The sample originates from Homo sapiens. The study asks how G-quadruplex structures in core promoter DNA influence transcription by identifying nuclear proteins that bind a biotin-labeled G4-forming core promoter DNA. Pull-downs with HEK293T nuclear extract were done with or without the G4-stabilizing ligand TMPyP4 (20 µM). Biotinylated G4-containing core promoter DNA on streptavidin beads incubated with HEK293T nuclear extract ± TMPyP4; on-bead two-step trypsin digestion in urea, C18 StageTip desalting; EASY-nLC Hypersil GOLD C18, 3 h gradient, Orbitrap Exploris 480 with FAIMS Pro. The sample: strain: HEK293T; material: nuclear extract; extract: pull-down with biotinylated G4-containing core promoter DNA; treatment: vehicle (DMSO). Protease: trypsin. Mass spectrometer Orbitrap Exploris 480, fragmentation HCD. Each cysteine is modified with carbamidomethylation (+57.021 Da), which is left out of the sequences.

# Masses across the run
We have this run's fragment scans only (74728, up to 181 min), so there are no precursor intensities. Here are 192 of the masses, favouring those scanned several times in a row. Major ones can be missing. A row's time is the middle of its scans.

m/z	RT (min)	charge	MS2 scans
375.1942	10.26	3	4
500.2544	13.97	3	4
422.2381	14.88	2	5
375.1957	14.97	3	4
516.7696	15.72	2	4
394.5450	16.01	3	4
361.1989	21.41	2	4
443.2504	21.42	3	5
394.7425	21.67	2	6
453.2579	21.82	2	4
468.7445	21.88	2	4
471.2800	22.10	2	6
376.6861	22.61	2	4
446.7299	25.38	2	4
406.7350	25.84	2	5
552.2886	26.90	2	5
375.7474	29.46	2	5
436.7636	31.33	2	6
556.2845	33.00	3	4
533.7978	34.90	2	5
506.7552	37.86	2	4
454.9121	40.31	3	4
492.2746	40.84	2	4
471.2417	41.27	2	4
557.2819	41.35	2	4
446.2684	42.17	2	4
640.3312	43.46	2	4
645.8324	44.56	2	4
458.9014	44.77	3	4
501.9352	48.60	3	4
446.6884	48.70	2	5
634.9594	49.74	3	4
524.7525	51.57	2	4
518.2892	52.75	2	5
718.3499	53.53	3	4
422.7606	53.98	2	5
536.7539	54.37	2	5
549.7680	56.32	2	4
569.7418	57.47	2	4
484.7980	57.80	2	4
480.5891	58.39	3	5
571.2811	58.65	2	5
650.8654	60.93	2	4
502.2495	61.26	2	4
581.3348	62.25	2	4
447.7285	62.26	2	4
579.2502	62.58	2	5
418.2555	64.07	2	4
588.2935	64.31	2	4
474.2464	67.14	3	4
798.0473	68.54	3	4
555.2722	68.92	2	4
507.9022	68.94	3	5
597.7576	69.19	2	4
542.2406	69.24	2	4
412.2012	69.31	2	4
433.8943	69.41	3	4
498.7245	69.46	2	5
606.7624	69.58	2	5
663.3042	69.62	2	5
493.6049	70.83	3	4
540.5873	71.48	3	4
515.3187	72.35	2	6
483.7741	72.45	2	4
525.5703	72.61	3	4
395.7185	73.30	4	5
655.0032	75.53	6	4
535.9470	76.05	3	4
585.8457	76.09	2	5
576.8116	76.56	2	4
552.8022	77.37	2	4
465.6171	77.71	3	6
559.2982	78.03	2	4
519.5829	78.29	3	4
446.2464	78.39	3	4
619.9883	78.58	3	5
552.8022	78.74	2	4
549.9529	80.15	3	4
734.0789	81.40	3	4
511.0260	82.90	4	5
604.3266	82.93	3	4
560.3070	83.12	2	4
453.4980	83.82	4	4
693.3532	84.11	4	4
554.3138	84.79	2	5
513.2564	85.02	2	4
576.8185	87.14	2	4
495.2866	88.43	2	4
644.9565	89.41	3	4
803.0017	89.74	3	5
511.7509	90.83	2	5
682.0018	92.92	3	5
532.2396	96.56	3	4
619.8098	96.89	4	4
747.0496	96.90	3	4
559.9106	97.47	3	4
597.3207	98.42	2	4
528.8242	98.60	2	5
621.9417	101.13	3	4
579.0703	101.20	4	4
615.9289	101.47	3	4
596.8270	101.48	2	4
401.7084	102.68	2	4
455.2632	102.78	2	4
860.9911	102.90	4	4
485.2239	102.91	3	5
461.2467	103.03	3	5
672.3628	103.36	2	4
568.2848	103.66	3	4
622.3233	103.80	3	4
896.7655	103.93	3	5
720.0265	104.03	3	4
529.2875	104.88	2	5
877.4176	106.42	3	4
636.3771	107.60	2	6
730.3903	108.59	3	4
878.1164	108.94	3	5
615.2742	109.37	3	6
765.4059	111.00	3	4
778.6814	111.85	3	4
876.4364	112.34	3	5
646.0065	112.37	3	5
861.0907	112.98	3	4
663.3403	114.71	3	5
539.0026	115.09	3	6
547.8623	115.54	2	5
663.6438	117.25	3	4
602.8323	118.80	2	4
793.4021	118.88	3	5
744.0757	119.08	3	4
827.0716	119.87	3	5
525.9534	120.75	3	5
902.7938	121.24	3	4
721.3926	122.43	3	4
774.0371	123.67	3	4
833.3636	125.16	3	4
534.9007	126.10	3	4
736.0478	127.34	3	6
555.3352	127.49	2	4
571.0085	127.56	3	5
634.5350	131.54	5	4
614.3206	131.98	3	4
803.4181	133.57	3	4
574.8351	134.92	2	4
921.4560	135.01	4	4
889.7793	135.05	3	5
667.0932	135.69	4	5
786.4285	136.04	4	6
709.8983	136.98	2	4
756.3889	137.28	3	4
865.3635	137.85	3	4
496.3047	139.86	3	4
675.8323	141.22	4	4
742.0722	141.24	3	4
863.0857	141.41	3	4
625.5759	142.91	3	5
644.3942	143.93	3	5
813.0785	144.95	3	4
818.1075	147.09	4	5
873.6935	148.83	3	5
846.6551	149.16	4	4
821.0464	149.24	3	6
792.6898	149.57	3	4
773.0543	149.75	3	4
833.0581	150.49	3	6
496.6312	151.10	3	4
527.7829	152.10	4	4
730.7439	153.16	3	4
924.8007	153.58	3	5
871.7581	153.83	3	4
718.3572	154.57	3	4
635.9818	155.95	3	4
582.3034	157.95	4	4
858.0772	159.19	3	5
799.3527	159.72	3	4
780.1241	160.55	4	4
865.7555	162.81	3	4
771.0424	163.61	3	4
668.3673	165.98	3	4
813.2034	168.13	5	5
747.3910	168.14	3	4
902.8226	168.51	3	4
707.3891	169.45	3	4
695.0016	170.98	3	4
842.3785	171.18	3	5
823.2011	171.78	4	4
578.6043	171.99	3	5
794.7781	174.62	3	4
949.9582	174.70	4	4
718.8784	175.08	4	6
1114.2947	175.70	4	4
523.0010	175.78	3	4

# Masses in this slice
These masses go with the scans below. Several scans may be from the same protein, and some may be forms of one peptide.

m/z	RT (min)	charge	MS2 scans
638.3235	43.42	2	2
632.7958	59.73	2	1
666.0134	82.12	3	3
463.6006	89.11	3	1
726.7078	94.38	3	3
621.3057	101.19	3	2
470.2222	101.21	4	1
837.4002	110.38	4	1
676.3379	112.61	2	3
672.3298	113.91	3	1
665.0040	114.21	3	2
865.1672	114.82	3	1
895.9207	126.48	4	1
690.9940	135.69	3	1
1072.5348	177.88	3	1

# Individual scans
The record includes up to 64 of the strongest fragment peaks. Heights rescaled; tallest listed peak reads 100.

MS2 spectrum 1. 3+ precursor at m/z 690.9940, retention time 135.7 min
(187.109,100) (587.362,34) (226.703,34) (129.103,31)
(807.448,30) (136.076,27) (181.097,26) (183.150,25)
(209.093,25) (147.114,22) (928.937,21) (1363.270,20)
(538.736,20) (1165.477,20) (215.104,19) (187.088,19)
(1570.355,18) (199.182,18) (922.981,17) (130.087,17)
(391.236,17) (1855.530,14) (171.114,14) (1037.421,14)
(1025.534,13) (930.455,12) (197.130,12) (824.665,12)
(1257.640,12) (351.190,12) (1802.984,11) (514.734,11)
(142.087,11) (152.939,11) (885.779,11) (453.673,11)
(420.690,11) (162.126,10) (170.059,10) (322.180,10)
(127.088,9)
Peak assignments: 147.114 y(1); 391.236 y(3); 587.362 y(5); 807.448 y(7); 1257.640 y(11); 928.937 y(17)^2; 215.104 b(2); 1165.477 b(11); 129.103 y(1)-H2O; 130.087 y(1)-NH3; 187.109 a(2); 171.114 GL internal; 197.130 PV internal; 136.076 immonium Y
Top candidate: DVDDGLQAAEEVGYPVMIK and a sodium ion in place of a proton (+21.982 Da), position not fixed by the fragments (40%)

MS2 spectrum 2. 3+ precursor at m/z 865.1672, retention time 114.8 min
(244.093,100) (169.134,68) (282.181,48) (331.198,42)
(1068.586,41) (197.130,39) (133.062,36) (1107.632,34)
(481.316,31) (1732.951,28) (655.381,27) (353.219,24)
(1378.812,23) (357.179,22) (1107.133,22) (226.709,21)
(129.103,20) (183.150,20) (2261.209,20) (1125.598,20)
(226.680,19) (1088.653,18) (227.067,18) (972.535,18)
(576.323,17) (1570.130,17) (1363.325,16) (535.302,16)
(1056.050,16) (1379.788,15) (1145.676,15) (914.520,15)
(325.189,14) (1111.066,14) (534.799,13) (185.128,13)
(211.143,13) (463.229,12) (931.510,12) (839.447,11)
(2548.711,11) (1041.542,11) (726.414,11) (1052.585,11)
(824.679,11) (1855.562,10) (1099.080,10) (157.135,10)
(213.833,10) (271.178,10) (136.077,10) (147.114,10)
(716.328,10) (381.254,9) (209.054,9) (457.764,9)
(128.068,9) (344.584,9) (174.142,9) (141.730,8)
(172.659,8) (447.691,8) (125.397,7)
Peak assignments: 147.114 y(1); 463.229 y(4); 576.323 y(5); 914.520 y(9); 457.764 y(9)^2; 1068.586 y(11); 534.799 y(11)^2; 1125.598 y(12); 1732.951 y(19); 1107.133 y(24)^2; 185.128 b(2); 282.181 b(3); 381.254 b(4); 129.103 y(1)-H2O; 157.135 a(2); 271.178 AAK internal; 325.189 GPLG internal; 353.219 PIAA internal; 481.316 PIAAK internal; 535.302 y(11)^2 iso1; 1107.632 y(24)^2 iso1
Top candidate: IAPVPIAAKPVGSGPLGPGPAGLLMGQK (90%)
Likely co-fragmented peptide: DQLQTFSEEHPVLLTEAPLNPSK (3+), giving 244.093 b(2); 331.198 y(3); 357.179 b(3); 655.381 y(6); 726.414 y(7)

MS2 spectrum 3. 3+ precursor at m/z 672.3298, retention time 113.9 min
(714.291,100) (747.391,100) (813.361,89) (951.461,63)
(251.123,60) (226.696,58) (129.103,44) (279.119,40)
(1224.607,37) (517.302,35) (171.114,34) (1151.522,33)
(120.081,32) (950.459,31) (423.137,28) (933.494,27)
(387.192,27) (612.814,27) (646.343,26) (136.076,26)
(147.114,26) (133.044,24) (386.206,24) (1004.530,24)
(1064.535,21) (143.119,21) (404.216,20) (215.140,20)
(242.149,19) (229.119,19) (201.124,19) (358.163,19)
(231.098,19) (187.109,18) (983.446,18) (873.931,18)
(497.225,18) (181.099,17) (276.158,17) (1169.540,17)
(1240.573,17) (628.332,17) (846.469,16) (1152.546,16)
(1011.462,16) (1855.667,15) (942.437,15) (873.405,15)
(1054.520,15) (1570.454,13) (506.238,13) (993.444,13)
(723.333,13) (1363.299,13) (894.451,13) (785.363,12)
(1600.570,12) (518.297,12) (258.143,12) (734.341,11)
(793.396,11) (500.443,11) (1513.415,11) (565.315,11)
Peak assignments: 147.114 y(1); 276.158 y(2); 404.216 y(3); 517.302 y(4); 646.343 y(5); 747.391 y(6); 846.469 y(7); 933.494 y(8); 1004.530 y(9); 793.396 y(14)^2; 873.405 y(15)^2; 951.461 y(17)^2; 171.114 b(2); 714.291 b(6); 813.361 b(7); 1011.462 b(9); 1169.540 b(11); 129.103 y(1)-H2O; 258.143 y(2)-H2O; 386.206 y(3)-H2O; 387.192 y(3)-NH3; 628.332 y(5)-H2O; 993.444 b(9)-H2O; 1151.522 b(11)-H2O; 143.119 a(2); 785.363 a(7); 187.109 SV internal; 201.124 VT internal; 231.098 TE internal; 242.149 IQ internal; 120.081 immonium F; 133.044 immonium C(cam)
Top candidate: LGVCFDVPTASVTEIQEK plus a sodium ion in place of a proton (+21.982 Da), site not determined (90%)

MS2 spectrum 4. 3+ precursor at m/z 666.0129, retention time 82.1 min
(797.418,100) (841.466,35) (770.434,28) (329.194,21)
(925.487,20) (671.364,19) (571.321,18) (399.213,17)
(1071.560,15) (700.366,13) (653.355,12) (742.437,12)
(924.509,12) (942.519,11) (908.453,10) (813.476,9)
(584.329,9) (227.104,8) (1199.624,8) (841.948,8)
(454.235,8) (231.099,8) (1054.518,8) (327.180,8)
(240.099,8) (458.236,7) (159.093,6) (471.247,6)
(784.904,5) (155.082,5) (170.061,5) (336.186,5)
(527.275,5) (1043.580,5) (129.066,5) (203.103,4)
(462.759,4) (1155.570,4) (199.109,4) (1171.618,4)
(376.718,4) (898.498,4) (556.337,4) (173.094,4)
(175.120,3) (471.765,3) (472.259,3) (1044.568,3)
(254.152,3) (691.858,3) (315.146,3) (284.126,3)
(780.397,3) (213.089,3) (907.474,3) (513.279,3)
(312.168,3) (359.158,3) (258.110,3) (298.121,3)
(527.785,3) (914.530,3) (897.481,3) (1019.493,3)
Peak assignments: 175.120 y(1); 329.194 y(3); 458.236 y(4); 571.321 y(5); 700.366 y(6); 797.418 y(7); 399.213 y(7)^2; 925.487 y(8); 1054.518 y(9); 1155.570 y(10); 471.247 b(3); 584.329 b(4); 671.364 b(5); 336.186 b(5)^2; 770.434 b(6); 841.466 b(7); 942.519 b(8); 471.765 b(8)^2; 1071.560 b(9); 1199.624 b(10); 312.168 y(3)-NH3; 780.397 y(7)-NH3; 907.474 y(8)-H2O; 908.453 y(8)-NH3; 454.235 y(8)-H2O^2; 653.355 b(5)-H2O; 327.180 b(5)-H2O^2; 376.718 b(6)-H2O^2; 924.509 b(8)-H2O; 462.759 b(8)-H2O^2; 527.275 b(9)-H2O^2; 556.337 a(4); 742.437 a(6); 813.476 a(7); 914.530 a(8); 1171.618 a(10); 155.082 GP internal; 173.094 AT internal; 199.109 PE-CO internal; 203.103 TE-CO internal; 213.089 TE-H2O internal; 227.104 PE internal; 231.099 TE internal; 240.099 EQ-H2O internal; 258.110 EQ internal; 284.126 EGP internal; 315.146 WQ internal; 359.158 TEQ internal; 159.093 immonium W
Top candidate: RWQLSVATEQPELEGPR (99%)

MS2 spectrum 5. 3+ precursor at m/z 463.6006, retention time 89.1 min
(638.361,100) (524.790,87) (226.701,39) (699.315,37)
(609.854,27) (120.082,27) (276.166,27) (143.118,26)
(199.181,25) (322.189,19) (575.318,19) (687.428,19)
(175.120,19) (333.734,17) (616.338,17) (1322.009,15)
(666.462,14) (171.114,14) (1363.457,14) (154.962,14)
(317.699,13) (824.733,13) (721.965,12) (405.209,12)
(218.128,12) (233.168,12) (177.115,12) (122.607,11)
Peak assignments: nothing assigned
Top candidate: none found

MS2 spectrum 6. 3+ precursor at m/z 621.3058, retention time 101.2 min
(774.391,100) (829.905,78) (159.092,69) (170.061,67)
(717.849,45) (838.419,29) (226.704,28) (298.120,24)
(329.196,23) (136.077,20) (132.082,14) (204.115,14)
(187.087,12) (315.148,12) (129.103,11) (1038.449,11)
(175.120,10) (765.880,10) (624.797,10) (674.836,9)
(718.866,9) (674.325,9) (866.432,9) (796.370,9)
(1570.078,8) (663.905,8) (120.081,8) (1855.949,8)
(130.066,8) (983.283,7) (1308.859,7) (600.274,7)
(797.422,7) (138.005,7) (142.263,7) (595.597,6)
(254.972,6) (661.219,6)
Compared with scan 4, the neutral mass is about 134.12 Da lighter. Recurring here: that scan's y(1), y(3) and y(7).
Peak assignments: 175.120 y(1); 329.196 y(3); 797.422 y(7); 624.797 y(11)^2; 674.325 y(12)^2; 717.849 y(13)^2; 774.391 y(14)^2; 838.419 y(15)^2; 315.148 b(2); 765.880 y(14)-NH3^2; 829.905 y(15)-NH3^2; 298.120 b(2)-NH3; 159.092 immonium W
Top candidate: WQLSVATEQPELEGPR with a sodium ion in place of a proton (+21.982 Da) (unlocalised) (90%)

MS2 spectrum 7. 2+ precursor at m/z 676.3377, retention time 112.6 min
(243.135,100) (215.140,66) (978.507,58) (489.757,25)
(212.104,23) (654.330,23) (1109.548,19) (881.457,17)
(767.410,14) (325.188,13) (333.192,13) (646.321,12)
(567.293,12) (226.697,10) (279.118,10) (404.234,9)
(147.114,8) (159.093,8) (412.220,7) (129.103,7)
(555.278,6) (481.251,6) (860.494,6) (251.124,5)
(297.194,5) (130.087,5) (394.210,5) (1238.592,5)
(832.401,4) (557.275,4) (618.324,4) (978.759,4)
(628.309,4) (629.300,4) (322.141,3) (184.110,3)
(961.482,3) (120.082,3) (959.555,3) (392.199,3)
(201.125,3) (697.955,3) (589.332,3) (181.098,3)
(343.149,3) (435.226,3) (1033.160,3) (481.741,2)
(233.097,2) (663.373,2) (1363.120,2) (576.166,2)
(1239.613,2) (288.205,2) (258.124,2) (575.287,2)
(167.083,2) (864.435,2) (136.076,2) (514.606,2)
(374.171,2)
Peak assignments: 147.114 y(1); 333.192 y(2); 404.234 y(3); 567.293 y(4); 654.330 y(5); 767.410 y(6); 881.457 y(7); 978.507 y(8); 489.757 y(8)^2; 1109.548 y(9); 555.278 y(9)^2; 1238.592 y(10); 243.135 b(2); 374.171 b(3); 129.103 y(1)-H2O; 130.087 y(1)-NH3; 864.435 y(7)-NH3; 961.482 y(8)-NH3; 481.251 y(8)-NH3^2; 215.140 a(2); 184.110 PN-CO internal; 201.125 IS internal; 212.104 PN internal; 258.124 AW internal; 322.141 SYA internal; 325.188 PNI internal; 412.220 PNIS internal; 435.226 ISYA internal; 575.287 PNISY internal; 646.321 PNISYA internal; 136.076 immonium Y; 159.093 immonium W
Top candidate: IEMPNISYAWK (99%)

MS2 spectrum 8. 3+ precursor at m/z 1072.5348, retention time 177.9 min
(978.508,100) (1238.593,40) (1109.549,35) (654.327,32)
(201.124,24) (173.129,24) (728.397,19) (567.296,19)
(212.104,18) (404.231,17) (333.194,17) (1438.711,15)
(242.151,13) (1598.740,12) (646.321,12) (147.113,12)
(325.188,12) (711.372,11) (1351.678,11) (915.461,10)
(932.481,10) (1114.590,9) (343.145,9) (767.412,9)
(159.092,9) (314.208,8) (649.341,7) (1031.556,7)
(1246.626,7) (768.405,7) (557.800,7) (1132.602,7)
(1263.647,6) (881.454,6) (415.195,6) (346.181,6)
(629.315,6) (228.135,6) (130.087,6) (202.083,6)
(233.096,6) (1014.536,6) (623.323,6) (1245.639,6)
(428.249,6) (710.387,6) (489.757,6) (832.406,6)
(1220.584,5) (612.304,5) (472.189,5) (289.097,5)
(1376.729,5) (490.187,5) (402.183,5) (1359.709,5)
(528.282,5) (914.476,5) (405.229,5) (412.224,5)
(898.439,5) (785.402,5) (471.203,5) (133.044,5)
Against scan 7, the neutral mass is about 1863.92 Da heavier. The peaks in common include that scan's y(4), y(5), y(6), y(7), y(8), y(8)^2, y(9) and y(10).
Peak assignments: 147.113 y(1); 333.194 y(2); 404.231 y(3); 567.296 y(4); 654.327 y(5); 767.412 y(6); 881.454 y(7); 978.508 y(8); 489.757 y(8)^2; 1109.549 y(9); 1238.593 y(10); 1351.678 y(11); 1438.711 y(12); 1598.740 y(13); 201.124 b(2); 314.208 b(3); 428.249 b(4); 728.397 b(7); 932.481 b(9); 1031.556 b(10); 1132.602 b(11); 1263.647 b(12); 1376.729 b(13); 130.087 y(1)-NH3; 1220.584 y(10)-H2O; 612.304 b(6)-NH3; 710.387 b(7)-H2O; 711.372 b(7)-NH3; 914.476 b(9)-H2O; 915.461 b(9)-NH3; 1014.536 b(10)-NH3; 1114.590 b(11)-H2O; 1245.639 b(12)-H2O; 1246.626 b(12)-NH3; 1359.709 b(13)-NH3; 173.129 a(2); 202.083 NS internal; 212.104 PN internal; 228.135 IN internal; 233.096 TM internal; 242.151 LQ internal; 289.097 QC internal; 325.188 PNI internal; 343.145 MPN internal; 346.181 TMI internal; 402.183 LQC internal; 415.195 NSNV internal; 472.189 EMPN internal; 646.321 PNISYA internal; 133.044 immonium C(cam); 159.092 immonium W
Top candidate: SLINSNVGFVTMILQCSIEMPNISYAWK (99%)

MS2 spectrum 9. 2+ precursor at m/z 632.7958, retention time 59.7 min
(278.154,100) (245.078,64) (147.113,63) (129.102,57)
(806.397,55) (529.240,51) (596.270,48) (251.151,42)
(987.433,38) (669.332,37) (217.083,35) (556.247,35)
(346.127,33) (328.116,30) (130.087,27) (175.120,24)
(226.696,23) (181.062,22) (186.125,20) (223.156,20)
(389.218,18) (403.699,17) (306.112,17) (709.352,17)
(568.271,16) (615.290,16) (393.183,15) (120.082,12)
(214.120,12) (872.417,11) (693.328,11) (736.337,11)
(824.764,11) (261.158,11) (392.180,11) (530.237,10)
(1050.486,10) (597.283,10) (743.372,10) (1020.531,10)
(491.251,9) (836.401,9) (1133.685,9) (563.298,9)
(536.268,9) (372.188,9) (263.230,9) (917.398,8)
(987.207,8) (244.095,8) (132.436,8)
Peak assignments: 147.113 y(1); 278.154 y(2); 393.183 y(3); 556.247 y(4); 669.332 y(5); 806.397 y(6); 403.699 y(6)^2; 1020.531 y(8); 245.078 b(2); 346.127 b(3); 596.270 b(5); 709.352 b(6); 872.417 b(7); 987.433 b(8); 129.102 y(1)-H2O; 130.087 y(1)-NH3; 328.116 b(3)-H2O; 217.083 a(2); 223.156 IH-CO internal; 251.151 IH internal; 529.240 HIYD internal
Top candidate: DETIHIYDMK (99%)

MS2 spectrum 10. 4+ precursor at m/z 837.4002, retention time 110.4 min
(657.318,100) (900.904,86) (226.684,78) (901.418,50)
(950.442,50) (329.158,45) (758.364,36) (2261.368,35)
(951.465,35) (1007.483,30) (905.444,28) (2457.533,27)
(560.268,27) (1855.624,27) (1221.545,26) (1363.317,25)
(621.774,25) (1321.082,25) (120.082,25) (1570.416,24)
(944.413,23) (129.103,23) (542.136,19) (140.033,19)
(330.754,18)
Peak assignments: 560.268 y(4); 657.318 y(5); 329.158 y(5)^2; 758.364 y(6); 905.444 y(7); 1221.545 y(10); 621.774 b(11)^2; 900.904 b(17)^2; 950.442 b(18)^2; 120.082 immonium F
Top candidate: SSNLNHYGMTHVASVSDVLLDNSFTPPCQR (90%)

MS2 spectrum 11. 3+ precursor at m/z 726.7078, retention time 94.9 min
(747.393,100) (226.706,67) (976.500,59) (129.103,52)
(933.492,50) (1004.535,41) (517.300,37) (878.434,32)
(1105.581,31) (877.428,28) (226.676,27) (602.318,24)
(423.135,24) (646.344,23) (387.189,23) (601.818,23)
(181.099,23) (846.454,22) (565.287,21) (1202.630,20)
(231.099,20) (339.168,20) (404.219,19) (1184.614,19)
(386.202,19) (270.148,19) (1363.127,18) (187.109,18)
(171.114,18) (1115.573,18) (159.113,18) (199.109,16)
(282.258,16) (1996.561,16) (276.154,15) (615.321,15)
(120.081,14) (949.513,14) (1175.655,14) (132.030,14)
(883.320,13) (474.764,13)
Against scan 3, the neutral mass is about 163.13 Da heavier. The peaks in common include scan 3's y(2), y(3), y(4), y(5), y(6), y(7), y(8) and y(9). Shifted by that mass: that scan's b(6) to 877.428 (b(8) here), b(7) to 976.500 (b(9) here).
Peak assignments: 276.154 y(2); 404.219 y(3); 517.300 y(4); 646.344 y(5); 747.393 y(6); 846.454 y(7); 933.492 y(8); 1004.535 y(9); 1105.581 y(10); 1202.630 y(11); 601.818 y(11)^2; 615.321 b(6); 877.428 b(8); 976.500 b(9); 129.103 y(1)-H2O; 386.202 y(3)-H2O; 387.189 y(3)-NH3; 1184.614 y(11)-H2O; 159.113 SV-CO internal; 171.114 LG internal; 181.099 PT-H2O internal; 187.109 SV internal; 199.109 PT internal; 231.099 TE internal; 270.148 PTA internal; 423.135 CFD internal; 120.081 immonium F; 602.318 y(11)^2 iso1
Top candidate: GKLGVCFDVPTASVTEIQEK (99%)

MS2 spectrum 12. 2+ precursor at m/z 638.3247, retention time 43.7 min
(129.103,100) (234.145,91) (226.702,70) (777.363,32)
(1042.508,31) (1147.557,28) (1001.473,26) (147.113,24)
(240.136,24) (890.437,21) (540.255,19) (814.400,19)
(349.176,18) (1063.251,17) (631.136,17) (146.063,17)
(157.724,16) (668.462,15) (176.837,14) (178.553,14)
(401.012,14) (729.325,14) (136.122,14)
Peak assignments: 147.113 y(1); 234.145 y(2); 349.176 y(3); 777.363 y(7); 890.437 y(8); 1147.557 y(10); 814.400 b(7); 1042.508 b(9); 129.103 y(1)-H2O; 1001.473 y(9)-NH3; 240.136 b(2)-H2O
Top candidate: KEQLGEEIDSK (99%)

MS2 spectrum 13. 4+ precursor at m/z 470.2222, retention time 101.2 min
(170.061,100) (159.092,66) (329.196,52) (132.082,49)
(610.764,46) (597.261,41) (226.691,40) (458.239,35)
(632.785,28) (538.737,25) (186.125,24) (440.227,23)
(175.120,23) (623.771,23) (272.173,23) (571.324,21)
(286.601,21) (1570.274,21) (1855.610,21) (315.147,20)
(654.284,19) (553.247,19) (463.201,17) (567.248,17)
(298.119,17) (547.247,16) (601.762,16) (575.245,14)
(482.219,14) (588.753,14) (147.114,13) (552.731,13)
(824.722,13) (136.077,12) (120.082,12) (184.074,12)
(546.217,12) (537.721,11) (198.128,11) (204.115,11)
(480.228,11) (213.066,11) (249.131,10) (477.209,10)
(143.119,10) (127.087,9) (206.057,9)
Against scan 6, the neutral mass is about 15.96 Da heavier. Shared peaks include that scan's b(2), y(1) and y(3). Moved by the same mass, divided by the ion's charge: that scan's y(11)^2 to 632.785.
Peak assignments: 175.120 y(1); 272.173 y(2); 329.196 y(3); 458.239 y(4); 571.324 y(5); 482.219 y(8)^2; 597.261 y(10)^2; 632.785 y(11)^2; 315.147 b(2); 440.227 y(4)-H2O; 588.753 y(10)-NH3^2; 623.771 y(11)-H2O^2; 298.119 b(2)-NH3; 159.092 immonium W
Top candidate: WQLSVATEQPELEGPR + a calcium ion in place of two protons (+37.947 Da) (site open) (90%)

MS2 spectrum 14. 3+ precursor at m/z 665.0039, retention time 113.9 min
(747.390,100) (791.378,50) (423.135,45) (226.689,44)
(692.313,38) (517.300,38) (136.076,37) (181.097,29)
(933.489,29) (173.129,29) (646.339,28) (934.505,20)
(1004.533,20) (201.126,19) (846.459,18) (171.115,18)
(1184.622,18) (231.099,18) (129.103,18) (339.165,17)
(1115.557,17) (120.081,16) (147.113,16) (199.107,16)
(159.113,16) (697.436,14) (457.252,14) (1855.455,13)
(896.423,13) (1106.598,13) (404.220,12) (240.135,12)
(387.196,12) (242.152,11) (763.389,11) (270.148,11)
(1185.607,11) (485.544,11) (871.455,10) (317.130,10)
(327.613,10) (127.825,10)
Against scan 3, this peptide measures about 21.98 Da lighter. The peaks in common include that scan's y(1), y(3), y(4), y(5), y(6), y(7), y(8) and y(9). Moved by the same mass: that scan's b(6) to 692.313, b(7) to 791.378.
Peak assignments: 147.113 y(1); 404.220 y(3); 517.300 y(4); 646.339 y(5); 747.390 y(6); 846.459 y(7); 933.489 y(8); 1004.533 y(9); 171.115 b(2); 692.313 b(6); 791.378 b(7); 129.103 y(1)-H2O; 1184.622 y(11)-H2O; 1185.607 y(11)-NH3; 763.389 a(7); 173.129 VT-CO internal; 181.097 PT-H2O internal; 199.107 PT internal; 201.126 VT internal; 231.099 TE internal; 242.152 IQ internal; 270.148 PTA internal; 317.130 GVC internal; 423.135 CFD internal; 120.081 immonium F
Top candidate: LGVCFDVPTASVTEIQEK (99%)

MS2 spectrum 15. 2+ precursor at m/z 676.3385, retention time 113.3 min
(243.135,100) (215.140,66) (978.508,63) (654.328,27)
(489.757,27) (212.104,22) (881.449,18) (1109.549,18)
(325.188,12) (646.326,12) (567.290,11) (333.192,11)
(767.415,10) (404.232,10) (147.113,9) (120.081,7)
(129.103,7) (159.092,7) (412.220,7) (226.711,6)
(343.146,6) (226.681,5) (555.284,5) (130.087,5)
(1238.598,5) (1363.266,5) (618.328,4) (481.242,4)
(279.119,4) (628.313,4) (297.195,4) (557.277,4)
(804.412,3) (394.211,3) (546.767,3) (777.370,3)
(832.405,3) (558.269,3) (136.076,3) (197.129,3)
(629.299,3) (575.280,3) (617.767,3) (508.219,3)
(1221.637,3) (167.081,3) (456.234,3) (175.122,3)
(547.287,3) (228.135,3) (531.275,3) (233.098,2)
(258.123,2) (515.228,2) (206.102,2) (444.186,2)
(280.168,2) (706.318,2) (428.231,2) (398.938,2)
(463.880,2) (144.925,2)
The same precursor as scan 7. Shared peaks include that scan's y(5), y(6), y(7), y(8), y(8)^2, y(9), y(9)^2 and y(10).
Peak assignments: 147.113 y(1); 333.192 y(2); 404.232 y(3); 567.290 y(4); 654.328 y(5); 767.415 y(6); 881.449 y(7); 978.508 y(8); 489.757 y(8)^2; 1109.549 y(9); 555.284 y(9)^2; 1238.598 y(10); 243.135 b(2); 129.103 y(1)-H2O; 130.087 y(1)-NH3; 481.242 y(8)-NH3^2; 546.767 y(9)-NH3^2; 215.140 a(2); 212.104 PN internal; 228.135 NI internal; 258.123 AW internal; 325.188 PNI internal; 343.146 MPN internal; 412.220 PNIS internal; 508.219 SYAW internal; 646.326 PNISYA internal; 136.076 immonium Y; 159.092 immonium W
Top candidate: IEMPNISYAWK (99%)

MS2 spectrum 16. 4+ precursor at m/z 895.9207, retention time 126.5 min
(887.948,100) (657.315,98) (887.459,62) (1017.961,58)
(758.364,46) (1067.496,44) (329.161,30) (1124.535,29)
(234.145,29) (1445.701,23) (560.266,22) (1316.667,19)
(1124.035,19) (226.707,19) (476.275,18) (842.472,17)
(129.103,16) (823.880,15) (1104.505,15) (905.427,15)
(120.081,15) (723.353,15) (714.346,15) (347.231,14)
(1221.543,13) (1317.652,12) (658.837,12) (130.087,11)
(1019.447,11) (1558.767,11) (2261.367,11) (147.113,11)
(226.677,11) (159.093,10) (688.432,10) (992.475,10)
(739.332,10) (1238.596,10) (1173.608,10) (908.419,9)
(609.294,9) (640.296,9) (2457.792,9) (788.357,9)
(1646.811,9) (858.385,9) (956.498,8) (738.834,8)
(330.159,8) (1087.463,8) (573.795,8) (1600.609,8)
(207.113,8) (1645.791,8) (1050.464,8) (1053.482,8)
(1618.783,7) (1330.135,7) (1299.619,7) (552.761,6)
Relative to scan 10, the neutral mass is about 234.08 Da heavier. Shared peaks include that scan's y(4), y(5), y(5)^2, y(6), y(7) and y(10). Moved by the same mass, divided by the ion's charge: scan 10's b(17)^2 to 1017.961 (b(19)^2 here), b(18)^2 to 1067.496 (b(20)^2 here).
Peak assignments: 560.266 y(4); 657.315 y(5); 329.161 y(5)^2; 758.364 y(6); 905.427 y(7); 992.475 y(8); 1221.543 y(10); 1050.464 b(9); 738.834 b(13)^2; 788.357 b(14)^2; 823.880 b(15)^2; 1017.961 b(19)^2; 1067.496 b(20)^2; 1124.035 b(21)^2; 640.296 y(5)-NH3; 858.385 b(16)-H2O^2; 908.419 b(17)-NH3^2; 1330.135 b(25)-NH3^2; 207.113 a(2); 120.081 immonium F; 739.332 b(13)^2 iso1; 1124.535 b(21)^2 iso1
Top candidate: SFSSNLNHYGMTHVASVSDVLLDNSFTPPCQR (90%)

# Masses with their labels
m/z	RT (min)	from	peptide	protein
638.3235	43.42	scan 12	KEQLGEEIDSK	DDX21
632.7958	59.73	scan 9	DETIHIYDMK	PAK1IP1
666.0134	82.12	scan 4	RWQLSVATEQPELEGPR	DDX21
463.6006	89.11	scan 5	no label	-
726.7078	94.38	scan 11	GKLGVCFDVPTASVTEIQEK	DDX21
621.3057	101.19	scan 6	WQLSVATEQPELEGPR + a sodium ion in place of a proton (+21.982 Da) (site open)	DDX21
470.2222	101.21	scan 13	WQLSVATEQPELEGPR + a calcium ion in place of two protons (+37.947 Da) (site open)	DDX21
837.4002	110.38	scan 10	SSNLNHYGMTHVASVSDVLLDNSFTPPCQR	ACACA
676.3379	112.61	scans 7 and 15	IEMPNISYAWK	DDX21
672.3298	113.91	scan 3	LGVCFDVPTASVTEIQEK with a sodium ion in place of a proton (+21.982 Da) (unlocalised)	DDX21
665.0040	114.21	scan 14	LGVCFDVPTASVTEIQEK	DDX21
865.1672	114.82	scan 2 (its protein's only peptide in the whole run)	IAPVPIAAKPVGSGPLGPGPAGLLMGQK	KLF15 (rests on one peptide)
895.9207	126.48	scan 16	SFSSNLNHYGMTHVASVSDVLLDNSFTPPCQR	ACACA
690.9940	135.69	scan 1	DVDDGLQAAEEVGYPVMIK + a sodium ion in place of a proton (+21.982 Da) (site open) (only a guess)	ACACA, if the peptide is right
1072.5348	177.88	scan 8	SLINSNVGFVTMILQCSIEMPNISYAWK	DDX21

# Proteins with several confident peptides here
- Scans 3, 4, 6, 7, 8, 11, 12, 13, 14 and 15: 7 peptides of Nucleolar RNA helicase 2 (DDX21, Q9NR30). These scans cover residues 628-655, 658-668, 677-696 and 702-718 of its 783 residues.
- Scans 10 and 16: 2 peptides of Acetyl-CoA carboxylase 1 (ACACA, Q13085). These scans cover residues 1201-1232 of its 2346 residues. Scan 1 may belong here too.